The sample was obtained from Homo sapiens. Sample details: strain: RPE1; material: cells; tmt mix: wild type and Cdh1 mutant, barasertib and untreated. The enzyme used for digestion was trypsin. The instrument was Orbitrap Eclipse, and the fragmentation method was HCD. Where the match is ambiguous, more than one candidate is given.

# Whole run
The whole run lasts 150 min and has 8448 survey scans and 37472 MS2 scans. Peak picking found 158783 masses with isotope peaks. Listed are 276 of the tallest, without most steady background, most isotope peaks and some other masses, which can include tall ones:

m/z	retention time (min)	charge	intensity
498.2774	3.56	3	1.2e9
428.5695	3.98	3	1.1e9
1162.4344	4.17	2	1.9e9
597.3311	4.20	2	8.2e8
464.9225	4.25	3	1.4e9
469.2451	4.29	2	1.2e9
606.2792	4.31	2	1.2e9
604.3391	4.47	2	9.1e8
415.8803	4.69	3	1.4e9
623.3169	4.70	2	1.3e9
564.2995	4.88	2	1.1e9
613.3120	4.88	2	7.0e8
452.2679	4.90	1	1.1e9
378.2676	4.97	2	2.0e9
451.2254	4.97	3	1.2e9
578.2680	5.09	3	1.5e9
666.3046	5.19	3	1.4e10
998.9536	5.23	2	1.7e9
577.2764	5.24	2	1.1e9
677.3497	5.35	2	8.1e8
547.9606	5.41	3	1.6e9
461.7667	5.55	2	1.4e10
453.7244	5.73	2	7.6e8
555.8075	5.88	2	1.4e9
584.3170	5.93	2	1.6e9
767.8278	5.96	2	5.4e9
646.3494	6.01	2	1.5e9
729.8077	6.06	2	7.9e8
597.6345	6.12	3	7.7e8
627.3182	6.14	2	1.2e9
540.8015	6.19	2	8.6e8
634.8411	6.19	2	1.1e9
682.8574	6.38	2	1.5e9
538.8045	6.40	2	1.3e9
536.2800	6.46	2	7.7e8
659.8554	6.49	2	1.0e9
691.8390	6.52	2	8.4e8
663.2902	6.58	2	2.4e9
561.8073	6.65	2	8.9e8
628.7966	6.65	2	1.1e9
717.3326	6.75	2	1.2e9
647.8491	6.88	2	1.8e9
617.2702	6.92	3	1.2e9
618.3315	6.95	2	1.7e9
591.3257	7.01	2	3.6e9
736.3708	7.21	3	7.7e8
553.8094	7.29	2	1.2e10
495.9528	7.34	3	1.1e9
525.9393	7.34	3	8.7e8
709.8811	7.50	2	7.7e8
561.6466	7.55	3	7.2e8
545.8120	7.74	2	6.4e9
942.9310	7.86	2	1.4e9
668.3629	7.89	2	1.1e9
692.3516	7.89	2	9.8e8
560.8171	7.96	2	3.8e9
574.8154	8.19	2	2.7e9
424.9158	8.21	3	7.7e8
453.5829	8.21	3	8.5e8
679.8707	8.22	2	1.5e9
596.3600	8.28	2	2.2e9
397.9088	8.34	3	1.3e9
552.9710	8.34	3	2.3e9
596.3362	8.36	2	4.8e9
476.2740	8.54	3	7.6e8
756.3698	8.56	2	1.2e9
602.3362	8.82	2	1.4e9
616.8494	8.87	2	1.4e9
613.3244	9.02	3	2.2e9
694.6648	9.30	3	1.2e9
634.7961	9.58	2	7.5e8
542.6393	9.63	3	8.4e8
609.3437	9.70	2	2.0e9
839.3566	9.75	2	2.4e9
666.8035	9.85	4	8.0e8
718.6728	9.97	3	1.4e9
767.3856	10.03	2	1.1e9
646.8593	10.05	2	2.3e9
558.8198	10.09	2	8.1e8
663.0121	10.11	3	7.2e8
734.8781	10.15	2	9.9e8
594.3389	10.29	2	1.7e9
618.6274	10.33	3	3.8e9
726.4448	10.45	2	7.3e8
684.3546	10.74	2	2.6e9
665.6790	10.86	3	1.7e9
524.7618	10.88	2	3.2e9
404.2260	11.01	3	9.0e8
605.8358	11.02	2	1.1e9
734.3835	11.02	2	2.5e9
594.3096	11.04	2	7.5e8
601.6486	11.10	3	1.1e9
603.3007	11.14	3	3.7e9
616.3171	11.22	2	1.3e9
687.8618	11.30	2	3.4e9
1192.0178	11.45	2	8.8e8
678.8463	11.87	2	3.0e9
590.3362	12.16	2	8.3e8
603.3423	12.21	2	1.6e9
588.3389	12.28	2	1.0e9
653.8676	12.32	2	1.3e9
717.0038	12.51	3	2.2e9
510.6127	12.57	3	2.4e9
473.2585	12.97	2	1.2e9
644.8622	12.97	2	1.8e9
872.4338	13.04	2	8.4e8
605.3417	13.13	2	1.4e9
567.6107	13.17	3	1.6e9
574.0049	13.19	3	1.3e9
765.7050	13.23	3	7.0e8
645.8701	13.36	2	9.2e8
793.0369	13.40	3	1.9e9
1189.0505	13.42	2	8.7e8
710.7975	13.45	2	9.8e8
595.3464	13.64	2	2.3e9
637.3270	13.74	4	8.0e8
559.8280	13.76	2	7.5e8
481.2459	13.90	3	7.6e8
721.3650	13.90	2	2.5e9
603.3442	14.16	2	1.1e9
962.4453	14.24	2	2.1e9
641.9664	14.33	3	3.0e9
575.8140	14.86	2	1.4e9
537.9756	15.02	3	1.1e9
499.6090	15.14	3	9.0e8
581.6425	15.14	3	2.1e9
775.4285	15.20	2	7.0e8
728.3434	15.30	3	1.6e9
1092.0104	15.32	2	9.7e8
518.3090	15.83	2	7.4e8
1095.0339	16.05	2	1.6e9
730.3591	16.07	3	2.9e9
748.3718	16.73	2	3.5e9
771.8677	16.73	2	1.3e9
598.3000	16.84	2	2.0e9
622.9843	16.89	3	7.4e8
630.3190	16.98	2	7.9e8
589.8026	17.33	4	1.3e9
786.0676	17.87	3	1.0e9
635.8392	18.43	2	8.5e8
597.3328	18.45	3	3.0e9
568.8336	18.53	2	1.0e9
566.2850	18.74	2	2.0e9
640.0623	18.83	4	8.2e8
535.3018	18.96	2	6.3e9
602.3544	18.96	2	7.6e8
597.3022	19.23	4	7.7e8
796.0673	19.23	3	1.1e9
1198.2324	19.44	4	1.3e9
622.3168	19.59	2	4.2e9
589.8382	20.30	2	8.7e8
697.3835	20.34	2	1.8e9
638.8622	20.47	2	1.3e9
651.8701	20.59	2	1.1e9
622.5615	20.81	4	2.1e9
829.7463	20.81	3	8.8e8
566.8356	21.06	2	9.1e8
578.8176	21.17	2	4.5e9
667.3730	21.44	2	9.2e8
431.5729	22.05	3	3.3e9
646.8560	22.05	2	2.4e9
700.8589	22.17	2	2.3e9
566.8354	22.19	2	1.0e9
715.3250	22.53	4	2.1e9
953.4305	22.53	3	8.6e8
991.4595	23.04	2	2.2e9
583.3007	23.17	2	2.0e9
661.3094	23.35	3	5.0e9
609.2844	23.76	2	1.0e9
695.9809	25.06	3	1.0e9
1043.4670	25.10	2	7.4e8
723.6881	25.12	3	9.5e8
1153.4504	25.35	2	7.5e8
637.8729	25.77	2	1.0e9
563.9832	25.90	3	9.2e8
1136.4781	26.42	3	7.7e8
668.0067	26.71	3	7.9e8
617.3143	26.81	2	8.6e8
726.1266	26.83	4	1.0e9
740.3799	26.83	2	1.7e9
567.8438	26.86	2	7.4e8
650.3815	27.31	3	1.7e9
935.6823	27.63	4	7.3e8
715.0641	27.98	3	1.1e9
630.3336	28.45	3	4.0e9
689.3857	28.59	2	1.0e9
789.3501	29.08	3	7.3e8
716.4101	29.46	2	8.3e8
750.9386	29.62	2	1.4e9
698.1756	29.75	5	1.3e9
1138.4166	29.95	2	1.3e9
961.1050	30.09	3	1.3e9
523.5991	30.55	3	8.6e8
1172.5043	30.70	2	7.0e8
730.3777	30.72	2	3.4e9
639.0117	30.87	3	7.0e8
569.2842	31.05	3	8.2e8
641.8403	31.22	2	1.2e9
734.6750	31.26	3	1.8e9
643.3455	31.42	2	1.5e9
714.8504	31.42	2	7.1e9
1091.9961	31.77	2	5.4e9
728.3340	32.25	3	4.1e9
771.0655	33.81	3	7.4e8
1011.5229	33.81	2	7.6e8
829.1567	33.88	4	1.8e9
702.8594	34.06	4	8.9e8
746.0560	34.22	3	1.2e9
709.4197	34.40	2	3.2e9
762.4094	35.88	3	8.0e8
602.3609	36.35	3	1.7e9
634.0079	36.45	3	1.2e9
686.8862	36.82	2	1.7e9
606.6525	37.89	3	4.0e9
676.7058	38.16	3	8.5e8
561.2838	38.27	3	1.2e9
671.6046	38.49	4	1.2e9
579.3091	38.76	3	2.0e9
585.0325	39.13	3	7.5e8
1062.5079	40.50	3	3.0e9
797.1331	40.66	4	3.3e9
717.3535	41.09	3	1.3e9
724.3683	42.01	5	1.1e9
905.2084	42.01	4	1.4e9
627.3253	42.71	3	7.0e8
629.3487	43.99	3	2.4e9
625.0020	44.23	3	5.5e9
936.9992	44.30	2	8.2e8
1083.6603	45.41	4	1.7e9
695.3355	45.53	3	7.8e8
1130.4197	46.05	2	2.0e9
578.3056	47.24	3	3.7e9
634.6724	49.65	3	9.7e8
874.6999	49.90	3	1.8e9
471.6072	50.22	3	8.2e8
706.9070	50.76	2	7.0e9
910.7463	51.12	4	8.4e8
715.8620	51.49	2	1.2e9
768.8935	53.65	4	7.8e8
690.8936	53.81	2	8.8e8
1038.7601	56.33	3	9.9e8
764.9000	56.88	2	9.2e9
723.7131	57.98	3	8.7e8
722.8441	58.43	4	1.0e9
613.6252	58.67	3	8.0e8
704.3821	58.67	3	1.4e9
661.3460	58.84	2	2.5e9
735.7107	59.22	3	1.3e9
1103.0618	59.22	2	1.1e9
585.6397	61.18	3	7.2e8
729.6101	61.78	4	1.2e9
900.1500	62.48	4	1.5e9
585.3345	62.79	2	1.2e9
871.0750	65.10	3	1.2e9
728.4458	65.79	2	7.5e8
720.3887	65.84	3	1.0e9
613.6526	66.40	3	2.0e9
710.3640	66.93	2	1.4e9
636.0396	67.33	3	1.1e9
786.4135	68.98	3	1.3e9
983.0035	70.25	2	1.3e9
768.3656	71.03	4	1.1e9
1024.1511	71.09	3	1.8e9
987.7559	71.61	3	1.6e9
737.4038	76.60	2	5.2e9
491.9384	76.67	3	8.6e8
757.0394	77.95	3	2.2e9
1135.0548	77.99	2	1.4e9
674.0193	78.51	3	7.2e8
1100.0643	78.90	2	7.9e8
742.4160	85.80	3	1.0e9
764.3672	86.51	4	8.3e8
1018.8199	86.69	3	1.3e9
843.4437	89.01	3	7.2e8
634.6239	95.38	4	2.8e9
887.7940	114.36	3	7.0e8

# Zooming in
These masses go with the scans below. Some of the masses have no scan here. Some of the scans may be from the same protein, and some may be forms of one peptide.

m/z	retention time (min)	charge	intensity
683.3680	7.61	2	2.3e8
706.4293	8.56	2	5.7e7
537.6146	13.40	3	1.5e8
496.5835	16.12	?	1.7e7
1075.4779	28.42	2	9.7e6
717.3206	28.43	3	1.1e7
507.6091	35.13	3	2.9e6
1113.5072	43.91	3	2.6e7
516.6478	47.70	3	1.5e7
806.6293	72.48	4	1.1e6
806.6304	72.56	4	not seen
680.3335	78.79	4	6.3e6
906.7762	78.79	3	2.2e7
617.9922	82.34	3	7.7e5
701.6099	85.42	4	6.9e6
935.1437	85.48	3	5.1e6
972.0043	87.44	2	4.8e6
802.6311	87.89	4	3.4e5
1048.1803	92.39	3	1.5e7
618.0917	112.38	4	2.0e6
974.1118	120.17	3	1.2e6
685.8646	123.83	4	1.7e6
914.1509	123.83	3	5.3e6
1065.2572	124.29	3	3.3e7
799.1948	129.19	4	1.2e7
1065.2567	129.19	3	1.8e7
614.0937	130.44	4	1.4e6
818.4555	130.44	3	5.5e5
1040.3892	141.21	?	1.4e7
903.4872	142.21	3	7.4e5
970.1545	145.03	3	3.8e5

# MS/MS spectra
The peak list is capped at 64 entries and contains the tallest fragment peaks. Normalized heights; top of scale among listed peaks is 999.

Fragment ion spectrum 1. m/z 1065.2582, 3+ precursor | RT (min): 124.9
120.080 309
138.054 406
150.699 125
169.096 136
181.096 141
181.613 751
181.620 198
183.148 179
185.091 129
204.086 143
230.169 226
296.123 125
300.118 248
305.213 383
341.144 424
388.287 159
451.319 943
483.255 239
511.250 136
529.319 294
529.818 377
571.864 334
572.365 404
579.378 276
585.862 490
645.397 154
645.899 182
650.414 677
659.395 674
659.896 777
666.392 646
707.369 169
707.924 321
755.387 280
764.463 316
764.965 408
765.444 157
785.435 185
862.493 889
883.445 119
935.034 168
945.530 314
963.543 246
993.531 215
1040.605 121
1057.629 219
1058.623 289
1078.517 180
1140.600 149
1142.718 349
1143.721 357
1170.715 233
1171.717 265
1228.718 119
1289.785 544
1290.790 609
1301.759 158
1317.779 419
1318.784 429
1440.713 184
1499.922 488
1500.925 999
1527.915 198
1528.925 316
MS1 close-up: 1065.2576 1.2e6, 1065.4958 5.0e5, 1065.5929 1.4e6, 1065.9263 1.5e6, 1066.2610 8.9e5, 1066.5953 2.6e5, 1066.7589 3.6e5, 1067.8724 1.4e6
Sequences that fit:
- (+304.21)-ERPISLGIFPLPAGDGLLT(+79.97)PDAQK(+304.21): near certain
Source protein: C-Jun-amino-terminal kinase-interacting protein 4 (SPAG9, O60271)
Interpreted peaks:
- 451.319: y1
- 579.378: y2
- 650.414: y3
- 765.444: y4
- 862.493: y5
- 1057.629: b7
- 529.319: b7 2+
- 1170.715: b8
- 585.862: b8 2+
- 1317.779: b9
- 659.395: b9 2+
- 707.924: b10 2+
- 1527.915: b11
- 764.463: b11 2+
- 945.530: y6-H3PO4
- 1058.623: y7-H3PO4
- 1228.718: y9-H3PO4
- 963.543: y16-H3PO4 2+
- 1040.605: b7-NH3
- 1142.718: a8
- 1289.785: a9
- 1499.922: a11
- 341.144: int(PAGD)
- 511.250: int(PAGDGL)
- 120.080: immonium F
- 305.213: intact tag
- 529.818: b7 2+ M+1
- 659.896: b9 2+ M+1
- 764.965: b11 2+ M+1
- 1143.721: a8 M+1
- 1171.717: b8 M+1
- 1290.790: a9 M+1
- 1318.784: b9 M+1
- 1528.925: b11 M+1

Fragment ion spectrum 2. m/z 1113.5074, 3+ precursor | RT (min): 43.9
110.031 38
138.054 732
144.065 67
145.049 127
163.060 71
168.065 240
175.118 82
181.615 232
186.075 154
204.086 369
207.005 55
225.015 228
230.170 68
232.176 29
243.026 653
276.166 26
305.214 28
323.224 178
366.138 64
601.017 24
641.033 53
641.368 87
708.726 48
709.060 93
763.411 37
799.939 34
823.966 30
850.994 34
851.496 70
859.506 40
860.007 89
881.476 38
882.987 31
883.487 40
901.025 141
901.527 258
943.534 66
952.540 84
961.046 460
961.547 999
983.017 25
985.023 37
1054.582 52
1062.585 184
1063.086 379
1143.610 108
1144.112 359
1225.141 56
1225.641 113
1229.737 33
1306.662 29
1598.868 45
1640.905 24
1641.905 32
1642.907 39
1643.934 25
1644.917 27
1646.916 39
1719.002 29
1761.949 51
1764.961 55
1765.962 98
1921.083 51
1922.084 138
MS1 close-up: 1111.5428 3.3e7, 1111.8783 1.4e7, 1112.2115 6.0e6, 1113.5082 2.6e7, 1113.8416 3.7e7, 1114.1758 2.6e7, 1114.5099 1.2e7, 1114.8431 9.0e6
Sequences that fit: none found

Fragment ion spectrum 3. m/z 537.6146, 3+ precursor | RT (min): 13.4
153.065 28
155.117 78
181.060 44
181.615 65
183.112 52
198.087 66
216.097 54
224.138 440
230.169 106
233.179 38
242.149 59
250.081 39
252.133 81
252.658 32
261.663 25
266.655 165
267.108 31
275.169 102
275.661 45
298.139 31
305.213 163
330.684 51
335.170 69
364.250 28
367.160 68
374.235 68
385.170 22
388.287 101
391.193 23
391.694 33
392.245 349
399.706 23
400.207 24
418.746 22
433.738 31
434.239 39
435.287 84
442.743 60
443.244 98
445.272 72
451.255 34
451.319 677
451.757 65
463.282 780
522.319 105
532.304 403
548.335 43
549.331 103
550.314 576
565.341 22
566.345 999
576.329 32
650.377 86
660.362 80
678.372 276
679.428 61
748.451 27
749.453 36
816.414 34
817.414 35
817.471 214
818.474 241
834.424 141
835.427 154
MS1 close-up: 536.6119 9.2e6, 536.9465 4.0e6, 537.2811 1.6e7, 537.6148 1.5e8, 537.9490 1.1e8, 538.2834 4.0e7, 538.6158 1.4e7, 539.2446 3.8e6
Sequences that fit:
- (+304.21)-SASQS(+79.97)SLDK(+304.21): likely
- (+304.21)-SASQSS(+79.97)LDK(+304.21): long shot
Localization is not certain.
Source protein: C-Jun-amino-terminal kinase-interacting protein 4 (SPAG9, O60271)
Interpreted peaks, assuming the first:
- 451.319: y1
- 566.345: y2
- 679.428: y3
- 392.245: b1
- 463.282: b2
- 550.314: b3
- 678.372: b4
- 548.335: y2-H2O
- 748.451: y4-H2O
- 445.272: b2-H2O
- 532.304: b3-H2O
- 660.362: b4-H2O
- 834.424: b6-H3PO4
- 364.250: a1
- 435.287: a2
- 522.319: a3
- 650.377: a4
- 198.087: int(SQ-H2O)
- 216.097: int(SQ)
- 305.213: intact tag

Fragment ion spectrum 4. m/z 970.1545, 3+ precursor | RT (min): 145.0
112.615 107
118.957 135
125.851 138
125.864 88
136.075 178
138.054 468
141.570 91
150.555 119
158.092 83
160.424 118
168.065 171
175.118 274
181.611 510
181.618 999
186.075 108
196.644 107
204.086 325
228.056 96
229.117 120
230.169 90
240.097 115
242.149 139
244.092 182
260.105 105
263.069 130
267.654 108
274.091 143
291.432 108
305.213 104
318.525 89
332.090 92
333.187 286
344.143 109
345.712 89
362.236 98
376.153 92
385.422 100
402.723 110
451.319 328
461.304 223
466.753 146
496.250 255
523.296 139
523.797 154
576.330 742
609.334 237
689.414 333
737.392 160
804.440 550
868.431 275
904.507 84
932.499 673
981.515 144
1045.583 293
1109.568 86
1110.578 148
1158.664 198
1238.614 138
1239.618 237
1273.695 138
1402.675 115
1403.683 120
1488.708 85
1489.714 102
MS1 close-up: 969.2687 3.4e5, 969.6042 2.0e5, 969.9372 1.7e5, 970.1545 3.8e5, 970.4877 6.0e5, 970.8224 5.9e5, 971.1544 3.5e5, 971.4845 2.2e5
Sequences that fit:
- (+304.21)-GVDLDQLLDM(+15.99)SYEQLMQLYSAR: near certain
Source protein: Small ribosomal subunit protein uS19 (RPS15, P62841)
Interpreted peaks:
- 175.118: y1
- 333.187: y3
- 496.250: y4
- 609.334: y5
- 737.392: y6
- 868.431: y7
- 981.515: y8
- 1109.568: y9
- 1238.614: y10
- 1488.708: y12
- 362.236: b1
- 461.304: b2
- 576.330: b3
- 689.414: b4
- 804.440: b5
- 932.499: b6
- 1045.583: b7
- 1158.664: b8
- 1273.695: b9
- 158.092: y1-NH3
- 904.507: a6
- 229.117: int(DL)
- 242.149: int(QL)
- 244.092: int(DQ)
- 260.105: int(MQ)
- 263.069: int(DM(+15.99))
- 344.143: int(DLD)
- 376.153: int(LDM(+15.99))
- 136.075: immonium Y
- 305.213: intact tag
- 1489.714: y12 M+1

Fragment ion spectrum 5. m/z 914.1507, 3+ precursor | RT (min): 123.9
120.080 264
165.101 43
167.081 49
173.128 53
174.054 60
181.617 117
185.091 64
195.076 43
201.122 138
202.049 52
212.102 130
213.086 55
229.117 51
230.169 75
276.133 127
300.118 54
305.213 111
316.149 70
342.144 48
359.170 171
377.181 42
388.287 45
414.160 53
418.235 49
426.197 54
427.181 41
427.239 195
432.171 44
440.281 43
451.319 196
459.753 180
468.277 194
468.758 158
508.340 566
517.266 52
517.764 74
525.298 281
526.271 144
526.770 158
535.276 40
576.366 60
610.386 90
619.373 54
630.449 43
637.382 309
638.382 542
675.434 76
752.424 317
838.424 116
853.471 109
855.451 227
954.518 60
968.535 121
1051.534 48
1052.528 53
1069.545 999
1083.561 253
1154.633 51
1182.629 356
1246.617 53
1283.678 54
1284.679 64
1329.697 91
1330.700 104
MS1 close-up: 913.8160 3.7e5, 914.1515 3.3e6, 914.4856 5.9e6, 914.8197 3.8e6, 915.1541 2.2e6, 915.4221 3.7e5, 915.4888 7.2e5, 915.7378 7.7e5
Sequences that fit:
- (+304.21)-YGINTTDIFQTVDLW(+31.99)EGK(+304.21): very likely
Source protein: Transgelin-2 (TAGLN2, P37802)
Interpreted peaks:
- 451.319: y1
- 508.340: y2
- 637.382: y3
- 855.451: y4
- 968.535: y5
- 1083.561: y6
- 1283.678: y8
- 468.277: b1
- 525.298: b2
- 638.382: b3
- 752.424: b4
- 853.471: b5
- 954.518: b6
- 1069.545: b7
- 1182.629: b8
- 1329.697: b9
- 619.373: y3-H2O
- 838.424: y4-NH3
- 1051.534: b7-H2O
- 1052.528: b7-NH3
- 440.281: a1
- 610.386: a3
- 1154.633: a8
- 173.128: int(TV-CO)
- 201.122: int(TV)
- 229.117: int(DI)
- 276.133: int(FQ)
- 316.149: int(TVD)
- 359.170: int(FQT-H2O)
- 377.181: int(FQT)
- 432.171: int(NTTD)
- 120.080: immonium F
- 305.213: intact tag
- 1284.679: y8 M+1
- 1330.700: b9 M+1

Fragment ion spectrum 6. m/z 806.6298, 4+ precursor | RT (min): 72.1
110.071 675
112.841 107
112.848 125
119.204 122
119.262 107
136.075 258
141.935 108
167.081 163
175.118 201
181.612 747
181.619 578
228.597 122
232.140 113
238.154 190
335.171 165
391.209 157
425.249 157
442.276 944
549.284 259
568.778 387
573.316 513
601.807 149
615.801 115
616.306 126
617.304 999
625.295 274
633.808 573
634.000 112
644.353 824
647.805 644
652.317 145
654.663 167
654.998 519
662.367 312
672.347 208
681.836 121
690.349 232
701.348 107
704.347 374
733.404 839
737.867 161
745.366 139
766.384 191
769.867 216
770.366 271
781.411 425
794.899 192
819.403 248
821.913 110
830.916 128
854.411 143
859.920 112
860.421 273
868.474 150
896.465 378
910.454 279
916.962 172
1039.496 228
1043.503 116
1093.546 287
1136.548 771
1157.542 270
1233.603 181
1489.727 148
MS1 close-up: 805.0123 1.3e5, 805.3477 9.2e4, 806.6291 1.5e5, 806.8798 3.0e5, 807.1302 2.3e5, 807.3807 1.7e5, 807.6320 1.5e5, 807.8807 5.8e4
Sequences that fit:
- (+304.21)-EDLAYM(+15.99)NHIMVSVS(+79.97)PPEEHAMPIGR: very likely
Source protein: Transcription factor ETV6 (ETV6, P41212)
Interpreted peaks:
- 175.118: y1
- 232.140: y2
- 442.276: y4
- 573.316: y5
- 644.353: y6
- 781.411: y7
- 391.209: y7 2+
- 910.454: y8
- 1039.496: y9
- 1136.548: y10
- 568.778: y10 2+
- 1233.603: y11
- 617.304: y11 2+
- 549.284: b2
- 662.367: b3
- 733.404: b4
- 896.465: b5
- 1043.503: b6
- 1157.542: b7
- 647.805: b8 2+
- 704.347: b9 2+
- 769.867: b10 2+
- 819.403: b11 2+
- 425.249: y4-NH3
- 701.348: y13-H3PO4 2+
- 859.920: y16-H3PO4 2+
- 1093.546: b7-CH4SO
- 854.411: b12-NH3 2+
- 868.474: a5
- 110.071: immonium H
- 136.075: immonium Y
- 770.366: b10 2+ M+1

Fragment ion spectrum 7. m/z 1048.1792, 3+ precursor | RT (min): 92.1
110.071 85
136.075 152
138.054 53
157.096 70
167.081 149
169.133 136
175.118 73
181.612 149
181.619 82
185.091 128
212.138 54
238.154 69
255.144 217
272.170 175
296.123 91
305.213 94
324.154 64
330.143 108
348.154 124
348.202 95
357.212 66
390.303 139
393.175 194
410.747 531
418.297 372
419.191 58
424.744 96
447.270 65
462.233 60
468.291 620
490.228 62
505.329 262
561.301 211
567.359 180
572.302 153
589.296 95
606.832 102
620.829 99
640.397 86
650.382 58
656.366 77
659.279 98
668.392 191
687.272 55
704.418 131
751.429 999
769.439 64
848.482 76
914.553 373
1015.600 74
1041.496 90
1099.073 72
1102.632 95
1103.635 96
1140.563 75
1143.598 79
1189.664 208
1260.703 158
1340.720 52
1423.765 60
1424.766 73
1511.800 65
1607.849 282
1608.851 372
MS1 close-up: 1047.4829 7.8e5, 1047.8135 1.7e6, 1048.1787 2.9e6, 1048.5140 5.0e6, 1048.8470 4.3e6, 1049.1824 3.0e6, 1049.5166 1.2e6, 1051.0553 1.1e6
Sequences that fit:
- (+304.21)-ISYT(+79.97)PPES(+79.97)PVPSYASSTPLHVPVPR: very likely
Source protein: Transcription factor ETV6 (ETV6, P41212)
Interpreted peaks:
- 175.118: y1
- 272.170: y2
- 468.291: y4
- 567.359: y5
- 704.418: y6
- 914.553: y8
- 1015.600: y9
- 1102.632: y10
- 1189.664: y11
- 1260.703: y12
- 1423.765: y13
- 1607.849: y15
- 418.297: b1
- 505.329: b2
- 668.392: b3
- 255.144: y2-NH3
- 1041.496: y19-H2O 2+
- 650.382: b3-H2O
- 751.429: b4-H3PO4
- 848.482: b5-H3PO4
- 390.303: a1
- 640.397: a3
- 157.096: int(PS-CO)
- 167.081: int(PS-H2O)
- 185.091: int(PS)
- 324.154: int(PPE)
- 330.143: int(PSY-H2O)
- 348.154: int(PSY)
- 348.202: int(PLH)
- 419.191: int(PSYA)
- 447.270: int(PLHV)
- 687.272: int(PPES(+79.97)PV)
- 110.071: immonium H
- 136.075: immonium Y
- 305.213: intact tag
- 1103.635: y10 M+1
- 1424.766: y13 M+1
- 1608.851: y15 M+1

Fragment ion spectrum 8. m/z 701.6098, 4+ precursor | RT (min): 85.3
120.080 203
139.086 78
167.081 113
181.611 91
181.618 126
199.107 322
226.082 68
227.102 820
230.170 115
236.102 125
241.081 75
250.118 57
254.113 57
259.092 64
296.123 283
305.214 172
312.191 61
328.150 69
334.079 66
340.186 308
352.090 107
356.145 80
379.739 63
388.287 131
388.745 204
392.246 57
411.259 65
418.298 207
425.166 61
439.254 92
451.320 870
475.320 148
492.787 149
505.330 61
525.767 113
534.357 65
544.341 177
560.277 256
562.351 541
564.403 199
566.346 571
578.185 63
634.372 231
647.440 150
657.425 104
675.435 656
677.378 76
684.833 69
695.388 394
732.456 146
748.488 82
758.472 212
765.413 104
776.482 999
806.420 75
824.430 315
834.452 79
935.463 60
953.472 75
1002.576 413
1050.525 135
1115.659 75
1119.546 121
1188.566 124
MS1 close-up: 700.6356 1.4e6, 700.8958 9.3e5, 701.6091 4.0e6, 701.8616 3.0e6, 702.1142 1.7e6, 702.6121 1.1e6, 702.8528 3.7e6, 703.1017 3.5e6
Sequences that fit:
- (+304.21)-LGSLTPEIVSTPSS(+79.97)PEEEDK(+304.21): likely
- (+304.21)-LGSLTPEIVST(+79.97)PSSPEEEDK(+304.21): long shot
- (+304.21)-LGSLTPEIVS(+79.97)TPSSPEEEDK(+304.21): long shot
Localization is not certain.
Source protein: UBX domain-containing protein 2B (UBXN2B, Q14CS0)
Interpreted peaks, assuming the first:
- 451.320: y1
- 566.346: y2
- 695.388: y3
- 824.430: y4
- 953.472: y5
- 1050.525: y6
- 525.767: y6 2+
- 418.298: b1
- 475.320: b2
- 562.351: b3
- 675.435: b4
- 776.482: b5
- 1002.576: b7
- 1115.659: b8
- 677.378: y3-H2O
- 806.420: y4-H2O
- 935.463: y5-H2O
- 1119.546: y7-H3PO4
- 560.277: y7-H3PO4 2+
- 544.341: b3-H2O
- 657.425: b4-H2O
- 758.472: b5-H2O
- 534.357: a3
- 647.440: a4
- 748.488: a5
- 199.107: int(TP)
- 227.102: int(PE)
- 241.081: int(EE-H2O)
- 259.092: int(EE)
- 312.191: int(LTP)
- 328.150: int(TPE)
- 334.079: int(PSS(+79.97)-H2O)
- 340.186: int(PEI)
- 352.090: int(PSS(+79.97))
- 356.145: int(PEE)
- 439.254: int(PEIV)
- 578.185: int(PSS(+79.97)PE)
- 305.214: intact tag

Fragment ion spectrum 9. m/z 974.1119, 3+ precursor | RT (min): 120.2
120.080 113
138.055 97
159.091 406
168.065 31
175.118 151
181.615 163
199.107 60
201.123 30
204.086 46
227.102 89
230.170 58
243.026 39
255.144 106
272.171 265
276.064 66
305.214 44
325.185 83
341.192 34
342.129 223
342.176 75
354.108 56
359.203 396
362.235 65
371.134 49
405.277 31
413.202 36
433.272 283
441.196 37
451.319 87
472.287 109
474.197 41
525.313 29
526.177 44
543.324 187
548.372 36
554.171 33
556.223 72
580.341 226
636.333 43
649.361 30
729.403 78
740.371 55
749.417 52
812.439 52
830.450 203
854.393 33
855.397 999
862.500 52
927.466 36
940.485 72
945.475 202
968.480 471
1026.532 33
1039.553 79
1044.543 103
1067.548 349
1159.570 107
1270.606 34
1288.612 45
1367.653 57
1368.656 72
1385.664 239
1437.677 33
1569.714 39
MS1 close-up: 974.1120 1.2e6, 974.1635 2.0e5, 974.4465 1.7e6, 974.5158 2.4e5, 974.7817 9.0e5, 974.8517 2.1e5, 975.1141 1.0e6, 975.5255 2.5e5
Sequences that fit:
- (+304.21)-GAFC(+57.02)DLVWS(+79.97)DPEDVDTWAISPR: near certain
Source protein: Serine/threonine-protein phosphatase 6 catalytic subunit (PPP6C, O00743)
Interpreted peaks:
- 175.118: y1
- 272.171: y2
- 359.203: y3
- 472.287: y4
- 543.324: y5
- 729.403: y6
- 830.450: y7
- 945.475: y8
- 1044.543: y9
- 1159.570: y10
- 1288.612: y11
- 1385.664: y12
- 362.235: b1
- 433.272: b2
- 580.341: b3
- 740.371: b4
- 855.397: b5
- 968.480: b6
- 1067.548: b7
- 255.144: y2-NH3
- 341.192: y3-H2O
- 342.176: y3-NH3
- 525.313: y5-H2O
- 812.439: y7-H2O
- 927.466: y8-H2O
- 1026.532: y9-H2O
- 1270.606: y11-H2O
- 1367.653: y12-H2O
- 1569.714: y14-H3PO4
- 1437.677: b10-H3PO4
- 405.277: a2
- 940.485: a6
- 1039.553: a7
- 199.107: int(PE-CO)
- 201.123: int(IS)
- 227.102: int(PE)
- 276.064: int(C(+57.02)D)
- 342.129: int(DPE)
- 441.196: int(PEDV)
- 474.197: int(DTWA)
- 556.223: int(PEDVD)
- 120.080: immonium F
- 159.091: immonium W
- 305.214: intact tag
- 1368.656: y12-H2O M+1

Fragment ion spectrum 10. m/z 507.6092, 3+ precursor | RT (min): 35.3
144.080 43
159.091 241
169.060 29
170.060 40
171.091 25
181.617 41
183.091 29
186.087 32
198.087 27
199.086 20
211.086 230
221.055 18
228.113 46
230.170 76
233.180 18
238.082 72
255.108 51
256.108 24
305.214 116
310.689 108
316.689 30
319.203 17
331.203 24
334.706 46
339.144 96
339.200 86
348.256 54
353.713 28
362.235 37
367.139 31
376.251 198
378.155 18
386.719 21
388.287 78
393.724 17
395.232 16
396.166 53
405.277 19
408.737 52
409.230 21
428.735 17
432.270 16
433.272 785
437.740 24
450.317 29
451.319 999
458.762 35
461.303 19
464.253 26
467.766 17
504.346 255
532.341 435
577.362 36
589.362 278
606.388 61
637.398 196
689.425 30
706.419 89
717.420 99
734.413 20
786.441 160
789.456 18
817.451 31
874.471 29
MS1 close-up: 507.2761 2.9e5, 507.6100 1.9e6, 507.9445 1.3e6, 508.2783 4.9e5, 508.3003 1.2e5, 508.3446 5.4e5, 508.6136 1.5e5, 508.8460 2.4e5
Sequences that fit:
- (+304.21)-AGVGQS(+79.97)WK(+304.21): near certain
Source protein: Tissue factor (F3, P13726)
Interpreted peaks:
- 451.319: y1
- 637.398: y2
- 319.203: y2 2+
- 376.251: b1
- 433.272: b2
- 532.341: b3
- 589.362: b4
- 717.420: b5
- 310.689: y2-NH3 2+
- 706.419: y3-H3PO4
- 353.713: y3-H3PO4 2+
- 786.441: b6-H3PO4
- 348.256: a1
- 405.277: a2
- 504.346: a3
- 689.425: a5
- 186.087: int(GQ)
- 159.091: immonium W
- 305.214: intact tag

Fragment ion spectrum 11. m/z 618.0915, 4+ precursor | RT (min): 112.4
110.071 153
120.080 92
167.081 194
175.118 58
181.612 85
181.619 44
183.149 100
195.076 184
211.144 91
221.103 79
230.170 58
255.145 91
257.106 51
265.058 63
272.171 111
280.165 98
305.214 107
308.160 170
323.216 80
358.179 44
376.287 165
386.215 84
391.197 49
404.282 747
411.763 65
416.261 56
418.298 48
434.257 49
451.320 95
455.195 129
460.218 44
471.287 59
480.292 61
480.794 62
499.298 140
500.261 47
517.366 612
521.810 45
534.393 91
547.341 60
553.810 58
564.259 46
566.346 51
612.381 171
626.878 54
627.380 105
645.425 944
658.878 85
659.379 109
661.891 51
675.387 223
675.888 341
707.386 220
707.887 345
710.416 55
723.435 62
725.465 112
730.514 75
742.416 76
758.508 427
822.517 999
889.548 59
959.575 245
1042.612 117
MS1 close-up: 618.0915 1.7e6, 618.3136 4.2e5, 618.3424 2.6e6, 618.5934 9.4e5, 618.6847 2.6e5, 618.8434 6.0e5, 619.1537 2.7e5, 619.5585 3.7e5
Sequences that fit:
- (+304.21)-VIQLMPS(+79.97)PIM(+15.99)HPLILNPR: near certain
Source protein: Transcription factor ETV6 (ETV6, P41212)
Interpreted peaks:
- 175.118: y1
- 272.171: y2
- 386.215: y3
- 499.298: y4
- 612.381: y5
- 725.465: y6
- 822.517: y7
- 411.763: y7 2+
- 959.575: y8
- 480.292: y8 2+
- 553.810: y9 2+
- 658.878: y11 2+
- 404.282: b1
- 517.366: b2
- 645.425: b3
- 758.508: b4
- 889.548: b5
- 255.145: y2-NH3
- 1042.612: y9-CH4SO
- 521.810: y9-CH4SO 2+
- 626.878: y11-CH4SO 2+
- 376.287: a1
- 730.514: a4
- 183.149: int(PI-CO)
- 211.144: int(PI)
- 265.058: int(PS(+79.97))
- 358.179: int(PIM(+15.99))
- 110.071: immonium H
- 305.214: intact tag
- 480.794: y8 2+ M+1
- 659.379: y11 2+ M+1

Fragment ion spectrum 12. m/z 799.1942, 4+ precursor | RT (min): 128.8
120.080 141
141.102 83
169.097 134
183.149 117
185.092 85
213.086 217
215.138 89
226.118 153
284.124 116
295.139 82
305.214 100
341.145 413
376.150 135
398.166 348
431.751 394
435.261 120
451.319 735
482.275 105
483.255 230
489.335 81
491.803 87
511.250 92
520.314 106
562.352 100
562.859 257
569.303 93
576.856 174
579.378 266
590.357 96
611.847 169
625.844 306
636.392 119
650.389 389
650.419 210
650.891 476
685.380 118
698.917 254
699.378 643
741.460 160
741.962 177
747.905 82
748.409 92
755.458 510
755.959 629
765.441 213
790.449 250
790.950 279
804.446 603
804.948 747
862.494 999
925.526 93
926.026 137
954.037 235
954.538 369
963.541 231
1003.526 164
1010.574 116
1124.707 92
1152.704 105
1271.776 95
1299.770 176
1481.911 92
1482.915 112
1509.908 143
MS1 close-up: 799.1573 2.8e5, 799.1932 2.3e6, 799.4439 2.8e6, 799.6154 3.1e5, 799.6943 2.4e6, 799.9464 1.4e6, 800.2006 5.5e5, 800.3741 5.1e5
The same neutral mass as scan 1, at another charge, but 4 min later. A modification may sit on another residue here, which would move the fragments between the two sites. Recurring here: scan 1's y1, y2, y3, y4 and y5.
Sequences that fit:
- (+304.21)-ERPIS(+79.97)LGIFPLPAGDGLLTPDAQK(+304.21): near certain
Source protein: C-Jun-amino-terminal kinase-interacting protein 4 (SPAG9, O60271)
Interpreted peaks:
- 451.319: y1
- 579.378: y2
- 650.419: y3
- 765.441: y4
- 862.494: y5
- 431.751: y5 2+
- 963.541: y6
- 482.275: y6 2+
- 590.357: b2
- 569.303: b7 2+
- 625.844: b8 2+
- 699.378: b9 2+
- 747.905: b10 2+
- 804.446: b11 2+
- 562.352: y2-NH3
- 748.409: y4-NH3
- 435.261: b5-H3PO4 2+
- 491.803: b6-H3PO4 2+
- 520.314: b7-H3PO4 2+
- 1152.704: b8-H3PO4
- 576.856: b8-H3PO4 2+
- 1299.770: b9-H3PO4
- 650.389: b9-H3PO4 2+
- 698.917: b10-H3PO4 2+
- 1509.908: b11-H3PO4
- 755.458: b11-H3PO4 2+
- 925.526: b15-H3PO4 2+
- 954.037: b16-H3PO4 2+
- 1010.574: b17-H3PO4 2+
- 141.102: int(PA-CO)
- 169.097: int(PA)
- 185.092: int(PD-CO)
- 213.086: int(PD)
- 215.138: int(LT)
- 226.118: int(PAG)
- 284.124: int(PDA)
- 341.145: int(PAGD)
- 398.166: int(PAGDG)
- 511.250: int(PAGDGL)
- 120.080: immonium F
- 305.214: intact tag
- 650.891: b9-H3PO4 2+ M+1
- 755.959: b11-H3PO4 2+ M+1
- 804.948: b11 2+ M+1
- 926.026: b15-H3PO4 2+ M+1
- 954.538: b16-H3PO4 2+ M+1

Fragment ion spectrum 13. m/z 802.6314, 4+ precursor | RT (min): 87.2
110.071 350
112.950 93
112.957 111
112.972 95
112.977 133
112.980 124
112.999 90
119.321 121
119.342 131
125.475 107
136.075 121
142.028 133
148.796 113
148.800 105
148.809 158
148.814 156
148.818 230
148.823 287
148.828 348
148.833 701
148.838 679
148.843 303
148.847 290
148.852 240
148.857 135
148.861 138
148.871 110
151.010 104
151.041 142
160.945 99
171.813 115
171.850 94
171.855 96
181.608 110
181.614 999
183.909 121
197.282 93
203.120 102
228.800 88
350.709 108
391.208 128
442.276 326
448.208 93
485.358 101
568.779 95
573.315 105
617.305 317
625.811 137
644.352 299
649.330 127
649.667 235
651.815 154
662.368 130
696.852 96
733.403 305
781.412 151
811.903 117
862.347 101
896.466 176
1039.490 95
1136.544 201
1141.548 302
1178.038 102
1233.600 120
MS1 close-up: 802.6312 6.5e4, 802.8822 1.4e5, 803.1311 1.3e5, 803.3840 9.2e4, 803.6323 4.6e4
Relative to scan 6, the neutral mass is about 15.99 Da lighter. Recurring here: scan 6's y6, y7, y7 2+, y9, y10, y10 2+, y11 and y11 2+. Moved by the same mass: scan 6's b7 to 1141.548.
Sequences that fit:
- (+304.21)-EDLAYMNHIMVSVS(+79.97)PPEEHAMPIGR: very likely
Source protein: Transcription factor ETV6 (ETV6, P41212)
Interpreted peaks:
- 442.276: y4
- 573.315: y5
- 644.352: y6
- 781.412: y7
- 391.208: y7 2+
- 1039.490: y9
- 1136.544: y10
- 568.779: y10 2+
- 1233.600: y11
- 617.305: y11 2+
- 662.368: b3
- 733.403: b4
- 896.466: b5
- 1141.548: b7
- 651.815: y12-H3PO4 2+
- 110.071: immonium H
- 136.075: immonium Y

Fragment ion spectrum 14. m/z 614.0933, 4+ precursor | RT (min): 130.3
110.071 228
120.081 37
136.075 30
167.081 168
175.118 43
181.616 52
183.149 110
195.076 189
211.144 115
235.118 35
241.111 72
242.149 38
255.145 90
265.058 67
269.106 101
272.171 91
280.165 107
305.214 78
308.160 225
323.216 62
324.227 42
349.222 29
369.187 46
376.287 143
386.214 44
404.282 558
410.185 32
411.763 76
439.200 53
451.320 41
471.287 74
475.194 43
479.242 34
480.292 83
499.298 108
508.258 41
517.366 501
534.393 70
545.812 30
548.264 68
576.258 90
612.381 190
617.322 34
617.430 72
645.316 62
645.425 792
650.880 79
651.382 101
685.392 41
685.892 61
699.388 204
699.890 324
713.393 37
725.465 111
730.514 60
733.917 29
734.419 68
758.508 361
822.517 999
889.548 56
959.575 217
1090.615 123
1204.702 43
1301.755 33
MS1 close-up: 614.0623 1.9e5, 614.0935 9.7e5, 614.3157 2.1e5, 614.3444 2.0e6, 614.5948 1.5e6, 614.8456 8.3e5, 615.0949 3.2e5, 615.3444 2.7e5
Compared with scan 11, this peptide measures about 15.99 Da lighter. The peaks in common include scan 11's y3, y4, y5, y6, y7, y7 2+, y8 and y8 2+. Shifted by that mass, divided by the ion's charge: scan 11's y9 2+ to 545.812, y11 2+ to 650.880.
Sequences that fit:
- (+304.21)-VIQLMPS(+79.97)PIMHPLILNPR: near certain
Source protein: Transcription factor ETV6 (ETV6, P41212)
Interpreted peaks:
- 175.118: y1
- 272.171: y2
- 386.214: y3
- 499.298: y4
- 612.381: y5
- 725.465: y6
- 822.517: y7
- 411.763: y7 2+
- 959.575: y8
- 480.292: y8 2+
- 1090.615: y9
- 545.812: y9 2+
- 650.880: y11 2+
- 404.282: b1
- 517.366: b2
- 645.425: b3
- 758.508: b4
- 889.548: b5
- 255.145: y2-NH3
- 369.187: y3-NH3
- 685.392: y12-H3PO4 2+
- 733.917: y13-H3PO4 2+
- 376.287: a1
- 617.430: a3
- 730.514: a4
- 183.149: int(PI-CO)
- 211.144: int(PI)
- 235.118: int(HP)
- 241.111: int(MH-CO)
- 242.149: int(IQ)
- 265.058: int(PS(+79.97))
- 269.106: int(MH)
- 324.227: int(PLI)
- 475.194: int(PS(+79.97)PI)
- 479.242: int(PIMH)
- 110.071: immonium H
- 305.214: intact tag
- 651.382: y11 2+ M+1
- 685.892: y12-H3PO4 2+ M+1

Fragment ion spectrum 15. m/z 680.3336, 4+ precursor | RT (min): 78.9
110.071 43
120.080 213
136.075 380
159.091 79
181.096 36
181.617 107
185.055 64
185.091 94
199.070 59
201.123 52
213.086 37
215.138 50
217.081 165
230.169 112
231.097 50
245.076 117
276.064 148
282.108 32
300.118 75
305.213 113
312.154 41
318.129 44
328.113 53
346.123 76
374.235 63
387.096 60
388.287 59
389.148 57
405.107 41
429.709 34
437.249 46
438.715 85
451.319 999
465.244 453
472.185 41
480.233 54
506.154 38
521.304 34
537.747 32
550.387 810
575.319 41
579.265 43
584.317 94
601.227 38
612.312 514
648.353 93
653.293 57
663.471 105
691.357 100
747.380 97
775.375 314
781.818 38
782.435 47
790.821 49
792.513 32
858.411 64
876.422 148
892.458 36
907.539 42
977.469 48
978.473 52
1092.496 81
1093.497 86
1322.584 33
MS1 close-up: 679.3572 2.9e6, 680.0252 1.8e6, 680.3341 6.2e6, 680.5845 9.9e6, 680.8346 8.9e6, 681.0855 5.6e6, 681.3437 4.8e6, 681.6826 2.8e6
Sequences that fit:
- (+304.21)-C(+57.02)FYTTDTEC(+57.02)DLTDEIVK(+304.21): near certain
Source protein: Tissue factor (F3, P13726)
Interpreted peaks:
- 451.319: y1
- 550.387: y2
- 663.471: y3
- 792.513: y4
- 907.539: y5
- 465.244: b1
- 612.312: b2
- 775.375: b3
- 876.422: b4
- 977.469: b5
- 1092.496: b6
- 1322.584: b8
- 858.411: b4-H2O
- 437.249: a1
- 584.317: a2
- 747.380: a3
- 199.070: int(TD-H2O)
- 213.086: int(TE-H2O)
- 215.138: int(LT)
- 217.081: int(TD)
- 231.097: int(TE)
- 245.076: int(DE)
- 276.064: int(C(+57.02)D)
- 300.118: int(TTD-H2O)
- 318.129: int(TTD)
- 328.113: int(DTE-H2O)
- 346.123: int(DTE)
- 387.096: int(EC(+57.02)D-H2O)
- 389.148: int(C(+57.02)DL)
- 405.107: int(EC(+57.02)D)
- 506.154: int(DTEC(+57.02))
- 120.080: immonium F
- 136.075: immonium Y
- 305.213: intact tag
- 978.473: b5 M+1
- 1093.497: b6 M+1

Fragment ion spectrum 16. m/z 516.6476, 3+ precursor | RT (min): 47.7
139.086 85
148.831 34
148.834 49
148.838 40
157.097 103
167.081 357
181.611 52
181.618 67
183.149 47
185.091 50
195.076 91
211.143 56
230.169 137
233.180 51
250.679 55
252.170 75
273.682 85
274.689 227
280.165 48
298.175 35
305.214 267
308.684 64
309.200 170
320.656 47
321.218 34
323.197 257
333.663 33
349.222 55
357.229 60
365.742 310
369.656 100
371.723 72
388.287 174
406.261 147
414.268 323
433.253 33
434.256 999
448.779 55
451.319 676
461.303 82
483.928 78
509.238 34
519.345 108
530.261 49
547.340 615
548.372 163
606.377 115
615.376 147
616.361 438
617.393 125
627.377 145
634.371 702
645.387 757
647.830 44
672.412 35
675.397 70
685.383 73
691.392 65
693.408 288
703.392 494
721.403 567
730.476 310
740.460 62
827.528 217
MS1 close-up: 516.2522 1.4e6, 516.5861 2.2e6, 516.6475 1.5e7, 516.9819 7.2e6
Sequences that fit: no reliable match

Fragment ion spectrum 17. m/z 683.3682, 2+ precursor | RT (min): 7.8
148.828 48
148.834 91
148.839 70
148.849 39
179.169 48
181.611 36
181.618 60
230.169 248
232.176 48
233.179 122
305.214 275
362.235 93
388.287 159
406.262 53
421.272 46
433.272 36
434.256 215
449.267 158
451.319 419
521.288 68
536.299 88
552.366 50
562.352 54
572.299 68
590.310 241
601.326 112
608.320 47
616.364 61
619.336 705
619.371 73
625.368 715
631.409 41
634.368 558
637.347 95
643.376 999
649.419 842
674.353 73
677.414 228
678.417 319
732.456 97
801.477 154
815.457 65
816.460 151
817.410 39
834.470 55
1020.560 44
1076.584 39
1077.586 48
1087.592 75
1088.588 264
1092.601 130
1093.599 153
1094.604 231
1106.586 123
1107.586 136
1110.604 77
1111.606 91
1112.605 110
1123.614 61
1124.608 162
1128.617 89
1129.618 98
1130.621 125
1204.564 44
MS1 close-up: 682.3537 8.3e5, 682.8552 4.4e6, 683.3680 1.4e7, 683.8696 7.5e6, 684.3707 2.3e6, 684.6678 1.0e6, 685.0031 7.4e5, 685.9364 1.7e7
Sequences that fit:
- (+304.21)-GSST(+79.97)PTK(+304.21): near certain
Source protein: C-Jun-amino-terminal kinase-interacting protein 4 (SPAG9, O60271)
Interpreted peaks:
- 451.319: y1
- 552.366: y2
- 649.419: y3
- 362.235: b1
- 449.267: b2
- 536.299: b3
- 631.409: y3-H2O
- 732.456: y4-H3PO4
- 619.336: b4-H3PO4
- 421.272: a2
- 305.214: intact tag

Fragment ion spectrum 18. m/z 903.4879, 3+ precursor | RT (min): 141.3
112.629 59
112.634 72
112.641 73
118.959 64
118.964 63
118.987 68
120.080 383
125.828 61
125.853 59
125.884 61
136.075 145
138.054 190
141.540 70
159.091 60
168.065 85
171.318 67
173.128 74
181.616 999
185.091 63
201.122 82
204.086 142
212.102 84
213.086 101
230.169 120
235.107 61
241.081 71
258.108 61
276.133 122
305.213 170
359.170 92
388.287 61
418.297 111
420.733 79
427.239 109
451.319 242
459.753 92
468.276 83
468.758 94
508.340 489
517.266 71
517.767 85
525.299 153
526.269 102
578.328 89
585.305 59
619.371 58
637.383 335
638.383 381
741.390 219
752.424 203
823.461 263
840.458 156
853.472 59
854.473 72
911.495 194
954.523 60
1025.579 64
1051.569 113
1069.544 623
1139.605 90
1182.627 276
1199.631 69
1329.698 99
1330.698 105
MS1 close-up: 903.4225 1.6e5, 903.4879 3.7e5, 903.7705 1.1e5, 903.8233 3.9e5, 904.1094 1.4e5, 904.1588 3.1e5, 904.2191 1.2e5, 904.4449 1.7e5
Against scan 5, this peptide measures about 31.99 Da lighter. Shared peaks include scan 5's b5, b6, b7, b8, b9, y1, y2 and y3. Moved by the same mass: that scan's y4 to 823.461, y6 to 1051.569.
Sequences that fit:
- (+304.21)-YGINTTDIFQTVDLWEGK(+304.21): near certain
Source protein: Transgelin-2 (TAGLN2, P37802)
Interpreted peaks:
- 451.319: y1
- 508.340: y2
- 637.383: y3
- 823.461: y4
- 1051.569: y6
- 468.276: b1
- 525.299: b2
- 638.383: b3
- 752.424: b4
- 853.472: b5
- 954.523: b6
- 1069.544: b7
- 1182.627: b8
- 1329.698: b9
- 619.371: y3-H2O
- 173.128: int(TV-CO)
- 201.122: int(TV)
- 276.133: int(FQ)
- 120.080: immonium F
- 136.075: immonium Y
- 159.091: immonium W
- 305.213: intact tag
- 1330.698: b9 M+1

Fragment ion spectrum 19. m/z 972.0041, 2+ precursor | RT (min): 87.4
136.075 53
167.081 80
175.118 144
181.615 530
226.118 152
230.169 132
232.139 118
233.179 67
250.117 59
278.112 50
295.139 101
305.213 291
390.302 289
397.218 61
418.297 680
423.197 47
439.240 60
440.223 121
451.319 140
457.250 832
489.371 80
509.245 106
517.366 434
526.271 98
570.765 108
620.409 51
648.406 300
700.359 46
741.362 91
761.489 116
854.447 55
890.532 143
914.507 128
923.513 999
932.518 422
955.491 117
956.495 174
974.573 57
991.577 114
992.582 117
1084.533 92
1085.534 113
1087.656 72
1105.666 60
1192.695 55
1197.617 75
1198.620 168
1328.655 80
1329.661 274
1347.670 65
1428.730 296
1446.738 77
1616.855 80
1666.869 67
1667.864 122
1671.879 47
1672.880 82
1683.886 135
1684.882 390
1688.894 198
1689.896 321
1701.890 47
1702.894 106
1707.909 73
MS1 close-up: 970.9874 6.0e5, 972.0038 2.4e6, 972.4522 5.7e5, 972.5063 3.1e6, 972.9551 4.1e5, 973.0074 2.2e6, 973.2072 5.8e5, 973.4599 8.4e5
Sequences that fit: no peptide assigned

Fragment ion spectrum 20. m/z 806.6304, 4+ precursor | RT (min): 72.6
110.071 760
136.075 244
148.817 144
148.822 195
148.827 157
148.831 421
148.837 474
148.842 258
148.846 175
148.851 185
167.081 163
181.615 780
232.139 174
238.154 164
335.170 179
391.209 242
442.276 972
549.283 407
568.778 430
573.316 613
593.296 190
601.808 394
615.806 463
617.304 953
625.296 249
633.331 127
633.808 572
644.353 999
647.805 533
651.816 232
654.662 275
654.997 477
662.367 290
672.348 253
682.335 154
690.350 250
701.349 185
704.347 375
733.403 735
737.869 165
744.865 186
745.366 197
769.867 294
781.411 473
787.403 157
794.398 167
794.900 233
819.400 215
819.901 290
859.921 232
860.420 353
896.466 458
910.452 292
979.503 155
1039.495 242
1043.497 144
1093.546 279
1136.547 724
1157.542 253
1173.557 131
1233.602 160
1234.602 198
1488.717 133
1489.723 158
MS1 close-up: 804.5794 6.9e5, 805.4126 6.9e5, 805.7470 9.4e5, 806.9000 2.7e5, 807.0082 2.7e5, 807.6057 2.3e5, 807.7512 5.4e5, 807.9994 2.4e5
Same precursor as scan 6 and at about the same time. The peaks in common include that scan's y7, y7 2+, y8, y9, y10, y10 2+, y11 and y11 2+.
Sequences that fit:
- (+304.21)-EDLAYM(+15.99)NHIMVSVS(+79.97)PPEEHAMPIGR: near certain
Source protein: Transcription factor ETV6 (ETV6, P41212)
Interpreted peaks:
- 232.139: y2
- 442.276: y4
- 573.316: y5
- 644.353: y6
- 781.411: y7
- 391.209: y7 2+
- 910.452: y8
- 1039.495: y9
- 1136.547: y10
- 568.778: y10 2+
- 1233.602: y11
- 617.304: y11 2+
- 549.283: b2
- 662.367: b3
- 733.403: b4
- 896.466: b5
- 1043.497: b6
- 1157.542: b7
- 647.805: b8 2+
- 704.347: b9 2+
- 769.867: b10 2+
- 819.400: b11 2+
- 651.816: y12-H3PO4 2+
- 701.349: y13-H3PO4 2+
- 1488.717: y14-H3PO4
- 744.865: y14-H3PO4 2+
- 794.398: y15-H3PO4 2+
- 859.921: y16-H3PO4 2+
- 979.503: b6-CH4SO
- 1093.546: b7-CH4SO
- 110.071: immonium H
- 136.075: immonium Y
- 745.366: y14-H3PO4 2+ M+1
- 794.900: y15-H3PO4 2+ M+1
- 819.901: b11 2+ M+1
- 860.420: y16-H3PO4 2+ M+1
- 1234.602: y11 M+1
- 1489.723: y14-H3PO4 M+1

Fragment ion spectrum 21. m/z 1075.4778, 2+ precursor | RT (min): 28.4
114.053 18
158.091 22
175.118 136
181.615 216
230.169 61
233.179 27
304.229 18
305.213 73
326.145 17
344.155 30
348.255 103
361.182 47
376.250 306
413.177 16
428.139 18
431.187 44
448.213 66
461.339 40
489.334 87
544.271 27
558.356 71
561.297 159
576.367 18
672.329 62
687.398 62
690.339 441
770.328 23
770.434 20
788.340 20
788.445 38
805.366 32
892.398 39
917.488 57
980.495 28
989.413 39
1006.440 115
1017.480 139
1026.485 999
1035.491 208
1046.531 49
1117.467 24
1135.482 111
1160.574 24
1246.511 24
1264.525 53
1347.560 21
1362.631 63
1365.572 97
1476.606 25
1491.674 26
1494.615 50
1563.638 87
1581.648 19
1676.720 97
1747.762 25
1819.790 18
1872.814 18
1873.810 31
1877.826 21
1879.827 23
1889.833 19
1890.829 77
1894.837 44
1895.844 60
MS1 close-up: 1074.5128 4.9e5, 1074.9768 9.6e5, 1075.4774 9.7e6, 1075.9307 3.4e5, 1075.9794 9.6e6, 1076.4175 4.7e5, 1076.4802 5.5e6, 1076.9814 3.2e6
Sequences that fit:
- (+304.21)-AIS(+79.97)ETEENSDELSGER: near certain
Source protein: E3 ubiquitin-protein ligase Mdm2 (MDM2, Q00987)
Interpreted peaks:
- 175.118: y1
- 361.182: y3
- 448.213: y4
- 561.297: y5
- 690.339: y6
- 805.366: y7
- 892.398: y8
- 1006.440: y9
- 1135.482: y10
- 1264.525: y11
- 1365.572: y12
- 1494.615: y13
- 376.250: b1
- 489.334: b2
- 158.091: y1-NH3
- 344.155: y3-NH3
- 431.187: y4-NH3
- 544.271: y5-NH3
- 672.329: y6-H2O
- 788.340: y7-NH3
- 989.413: y9-NH3
- 1117.467: y10-H2O
- 1246.511: y11-H2O
- 1347.560: y12-H2O
- 1476.606: y13-H2O
- 1563.638: y14-H3PO4
- 1676.720: y15-H3PO4
- 558.356: b3-H3PO4
- 687.398: b4-H3PO4
- 788.445: b5-H3PO4
- 917.488: b6-H3PO4
- 1046.531: b7-H3PO4
- 1160.574: b8-H3PO4
- 1362.631: b10-H3PO4
- 1491.674: b11-H3PO4
- 348.255: a1
- 461.339: a2
- 1026.485: p-H3PO4 2+
- 305.213: intact tag

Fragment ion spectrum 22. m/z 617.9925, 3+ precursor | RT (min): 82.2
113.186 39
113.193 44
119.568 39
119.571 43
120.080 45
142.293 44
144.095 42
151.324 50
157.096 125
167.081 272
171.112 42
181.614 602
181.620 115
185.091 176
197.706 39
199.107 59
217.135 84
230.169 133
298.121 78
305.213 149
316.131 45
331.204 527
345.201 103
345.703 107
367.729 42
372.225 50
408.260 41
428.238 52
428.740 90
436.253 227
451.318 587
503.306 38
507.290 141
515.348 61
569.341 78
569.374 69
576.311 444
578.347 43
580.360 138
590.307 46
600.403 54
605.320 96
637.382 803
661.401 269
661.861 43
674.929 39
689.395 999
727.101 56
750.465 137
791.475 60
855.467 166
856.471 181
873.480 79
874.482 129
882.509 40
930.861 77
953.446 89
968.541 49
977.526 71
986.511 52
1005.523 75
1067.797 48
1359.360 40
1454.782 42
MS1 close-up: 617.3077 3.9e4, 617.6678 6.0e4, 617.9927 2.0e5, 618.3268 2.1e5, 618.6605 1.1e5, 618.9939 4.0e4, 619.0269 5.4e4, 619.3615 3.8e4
Sequences that fit:
- (+304.21)-MAS(+79.97)IPSMIGEK(+304.21): near certain
Source protein: Protein phosphatase 1 regulatory subunit 29 (ELFN2, Q5R3F8)
Interpreted peaks:
- 451.318: y1
- 580.360: y2
- 637.382: y3
- 750.465: y4
- 968.541: y6
- 436.253: b1
- 507.290: b2
- 576.311: b3-H3PO4
- 689.395: b4-H3PO4
- 873.480: b6-H3PO4
- 953.446: b6-H2O
- 408.260: a1
- 157.096: int(PS-CO)
- 167.081: int(PS-H2O)
- 171.112: int(IG)
- 185.091: int(PS)
- 298.121: int(PSM-H2O)
- 316.131: int(PSM)
- 305.213: intact tag

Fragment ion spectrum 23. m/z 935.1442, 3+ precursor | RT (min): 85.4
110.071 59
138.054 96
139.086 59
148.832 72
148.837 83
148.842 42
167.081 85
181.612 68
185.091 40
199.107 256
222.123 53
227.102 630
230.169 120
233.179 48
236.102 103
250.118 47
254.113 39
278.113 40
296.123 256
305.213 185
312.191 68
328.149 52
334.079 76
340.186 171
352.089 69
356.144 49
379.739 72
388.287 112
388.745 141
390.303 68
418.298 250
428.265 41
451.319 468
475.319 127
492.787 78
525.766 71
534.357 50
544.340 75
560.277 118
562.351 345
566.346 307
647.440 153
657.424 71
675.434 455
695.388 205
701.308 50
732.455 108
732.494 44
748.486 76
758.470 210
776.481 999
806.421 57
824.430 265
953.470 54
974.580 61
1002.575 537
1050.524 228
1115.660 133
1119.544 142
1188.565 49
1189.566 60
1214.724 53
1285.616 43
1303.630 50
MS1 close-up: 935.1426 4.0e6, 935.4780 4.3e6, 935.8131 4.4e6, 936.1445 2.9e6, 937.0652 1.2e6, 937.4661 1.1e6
Sequences that fit:
- (+304.21)-LGSLTPEIVSTPSS(+79.97)PEEEDK(+304.21): very likely
- (+304.21)-LGSLTPEIVSTPS(+79.97)SPEEEDK(+304.21): long shot
Localization is not certain.
Source protein: UBX domain-containing protein 2B (UBXN2B, Q14CS0)
Interpreted peaks, assuming the first:
- 451.319: y1
- 566.346: y2
- 695.388: y3
- 824.430: y4
- 953.470: y5
- 1050.524: y6
- 525.766: y6 2+
- 701.308: y9 2+
- 418.298: b1
- 475.319: b2
- 562.351: b3
- 675.434: b4
- 776.481: b5
- 1002.575: b7
- 1115.660: b8
- 1214.724: b9
- 806.421: y4-H2O
- 1119.544: y7-H3PO4
- 560.277: y7-H3PO4 2+
- 1303.630: y9-H3PO4
- 544.340: b3-H2O
- 657.424: b4-H2O
- 758.470: b5-H2O
- 390.303: a1
- 534.357: a3
- 647.440: a4
- 748.486: a5
- 974.580: a7
- 167.081: int(PS-H2O)
- 185.091: int(PS)
- 199.107: int(TP)
- 227.102: int(PE)
- 312.191: int(LTP)
- 328.149: int(TPE)
- 334.079: int(PSS(+79.97)-H2O)
- 340.186: int(PEI)
- 352.089: int(PSS(+79.97))
- 356.144: int(PEE)
- 305.213: intact tag

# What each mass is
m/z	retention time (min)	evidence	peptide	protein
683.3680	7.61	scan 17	(+304.21)-GSST(+79.97)PTK(+304.21)	SPAG9
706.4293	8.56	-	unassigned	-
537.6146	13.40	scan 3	(+304.21)-SASQS(+79.97)SLDK(+304.21) (site uncertain)	SPAG9
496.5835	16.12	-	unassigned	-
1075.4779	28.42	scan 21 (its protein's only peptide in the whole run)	(+304.21)-AIS(+79.97)ETEENSDELSGER	MDM2 (rests on one peptide)
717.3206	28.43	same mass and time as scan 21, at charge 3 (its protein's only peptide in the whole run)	(+304.21)-AIS(+79.97)ETEENSDELSGER	MDM2 (rests on one peptide)
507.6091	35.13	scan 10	(+304.21)-AGVGQS(+79.97)WK(+304.21)	F3
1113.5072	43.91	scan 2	unassigned	-
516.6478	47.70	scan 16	unassigned	-
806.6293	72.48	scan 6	(+304.21)-EDLAYM(+15.99)NHIMVSVS(+79.97)PPEEHAMPIGR	ETV6
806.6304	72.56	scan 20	(+304.21)-EDLAYM(+15.99)NHIMVSVS(+79.97)PPEEHAMPIGR	ETV6
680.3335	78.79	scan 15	(+304.21)-C(+57.02)FYTTDTEC(+57.02)DLTDEIVK(+304.21)	F3
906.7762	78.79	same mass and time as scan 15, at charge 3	(+304.21)-C(+57.02)FYTTDTEC(+57.02)DLTDEIVK(+304.21)	F3
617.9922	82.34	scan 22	(+304.21)-MAS(+79.97)IPSMIGEK(+304.21)	ELFN2
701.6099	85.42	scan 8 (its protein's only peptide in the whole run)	(+304.21)-LGSLTPEIVSTPSS(+79.97)PEEEDK(+304.21) (site uncertain)	UBXN2B (rests on one peptide)
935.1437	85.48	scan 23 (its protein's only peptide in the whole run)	(+304.21)-LGSLTPEIVSTPSS(+79.97)PEEEDK(+304.21) (site uncertain)	UBXN2B (rests on one peptide)
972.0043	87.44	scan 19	unassigned	-
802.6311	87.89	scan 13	(+304.21)-EDLAYMNHIMVSVS(+79.97)PPEEHAMPIGR	ETV6
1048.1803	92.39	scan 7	(+304.21)-ISYT(+79.97)PPES(+79.97)PVPSYASSTPLHVPVPR	ETV6
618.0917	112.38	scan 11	(+304.21)-VIQLMPS(+79.97)PIM(+15.99)HPLILNPR	ETV6
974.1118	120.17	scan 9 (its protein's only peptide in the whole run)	(+304.21)-GAFC(+57.02)DLVWS(+79.97)DPEDVDTWAISPR	PPP6C (rests on one peptide)
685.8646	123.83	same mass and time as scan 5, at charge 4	(+304.21)-YGINTTDIFQTVDLW(+31.99)EGK(+304.21)	TAGLN2
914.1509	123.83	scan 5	(+304.21)-YGINTTDIFQTVDLW(+31.99)EGK(+304.21)	TAGLN2
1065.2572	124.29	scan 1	(+304.21)-ERPISLGIFPLPAGDGLLT(+79.97)PDAQK(+304.21)	SPAG9
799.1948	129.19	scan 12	(+304.21)-ERPIS(+79.97)LGIFPLPAGDGLLTPDAQK(+304.21)	SPAG9
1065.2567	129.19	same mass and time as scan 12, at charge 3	(+304.21)-ERPIS(+79.97)LGIFPLPAGDGLLTPDAQK(+304.21)	SPAG9
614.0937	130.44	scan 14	(+304.21)-VIQLMPS(+79.97)PIMHPLILNPR	ETV6
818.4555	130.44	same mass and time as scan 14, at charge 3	(+304.21)-VIQLMPS(+79.97)PIMHPLILNPR	ETV6
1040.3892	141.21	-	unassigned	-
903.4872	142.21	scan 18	(+304.21)-YGINTTDIFQTVDLWEGK(+304.21)	TAGLN2
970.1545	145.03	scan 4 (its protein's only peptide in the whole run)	(+304.21)-GVDLDQLLDM(+15.99)SYEQLMQLYSAR	RPS15 (rests on one peptide)

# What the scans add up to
- Scans 1, 3, 12 and 17: 3 peptides of C-Jun-amino-terminal kinase-interacting protein 4 (SPAG9, O60271). These scans cover residues 199-222, 362-368 and 728-736 of its 1321 residues.
- Scans 6, 7, 11, 13, 14 and 20: 3 peptides of Transcription factor ETV6 (ETV6, P41212). These scans cover residues 15-39, 265-282 and 310-334 of its 452 residues.
- Scans 10 and 15: 2 peptides of Tissue factor (F3, P13726). These scans cover residues 81-97 and 280-287 of its 295 residues.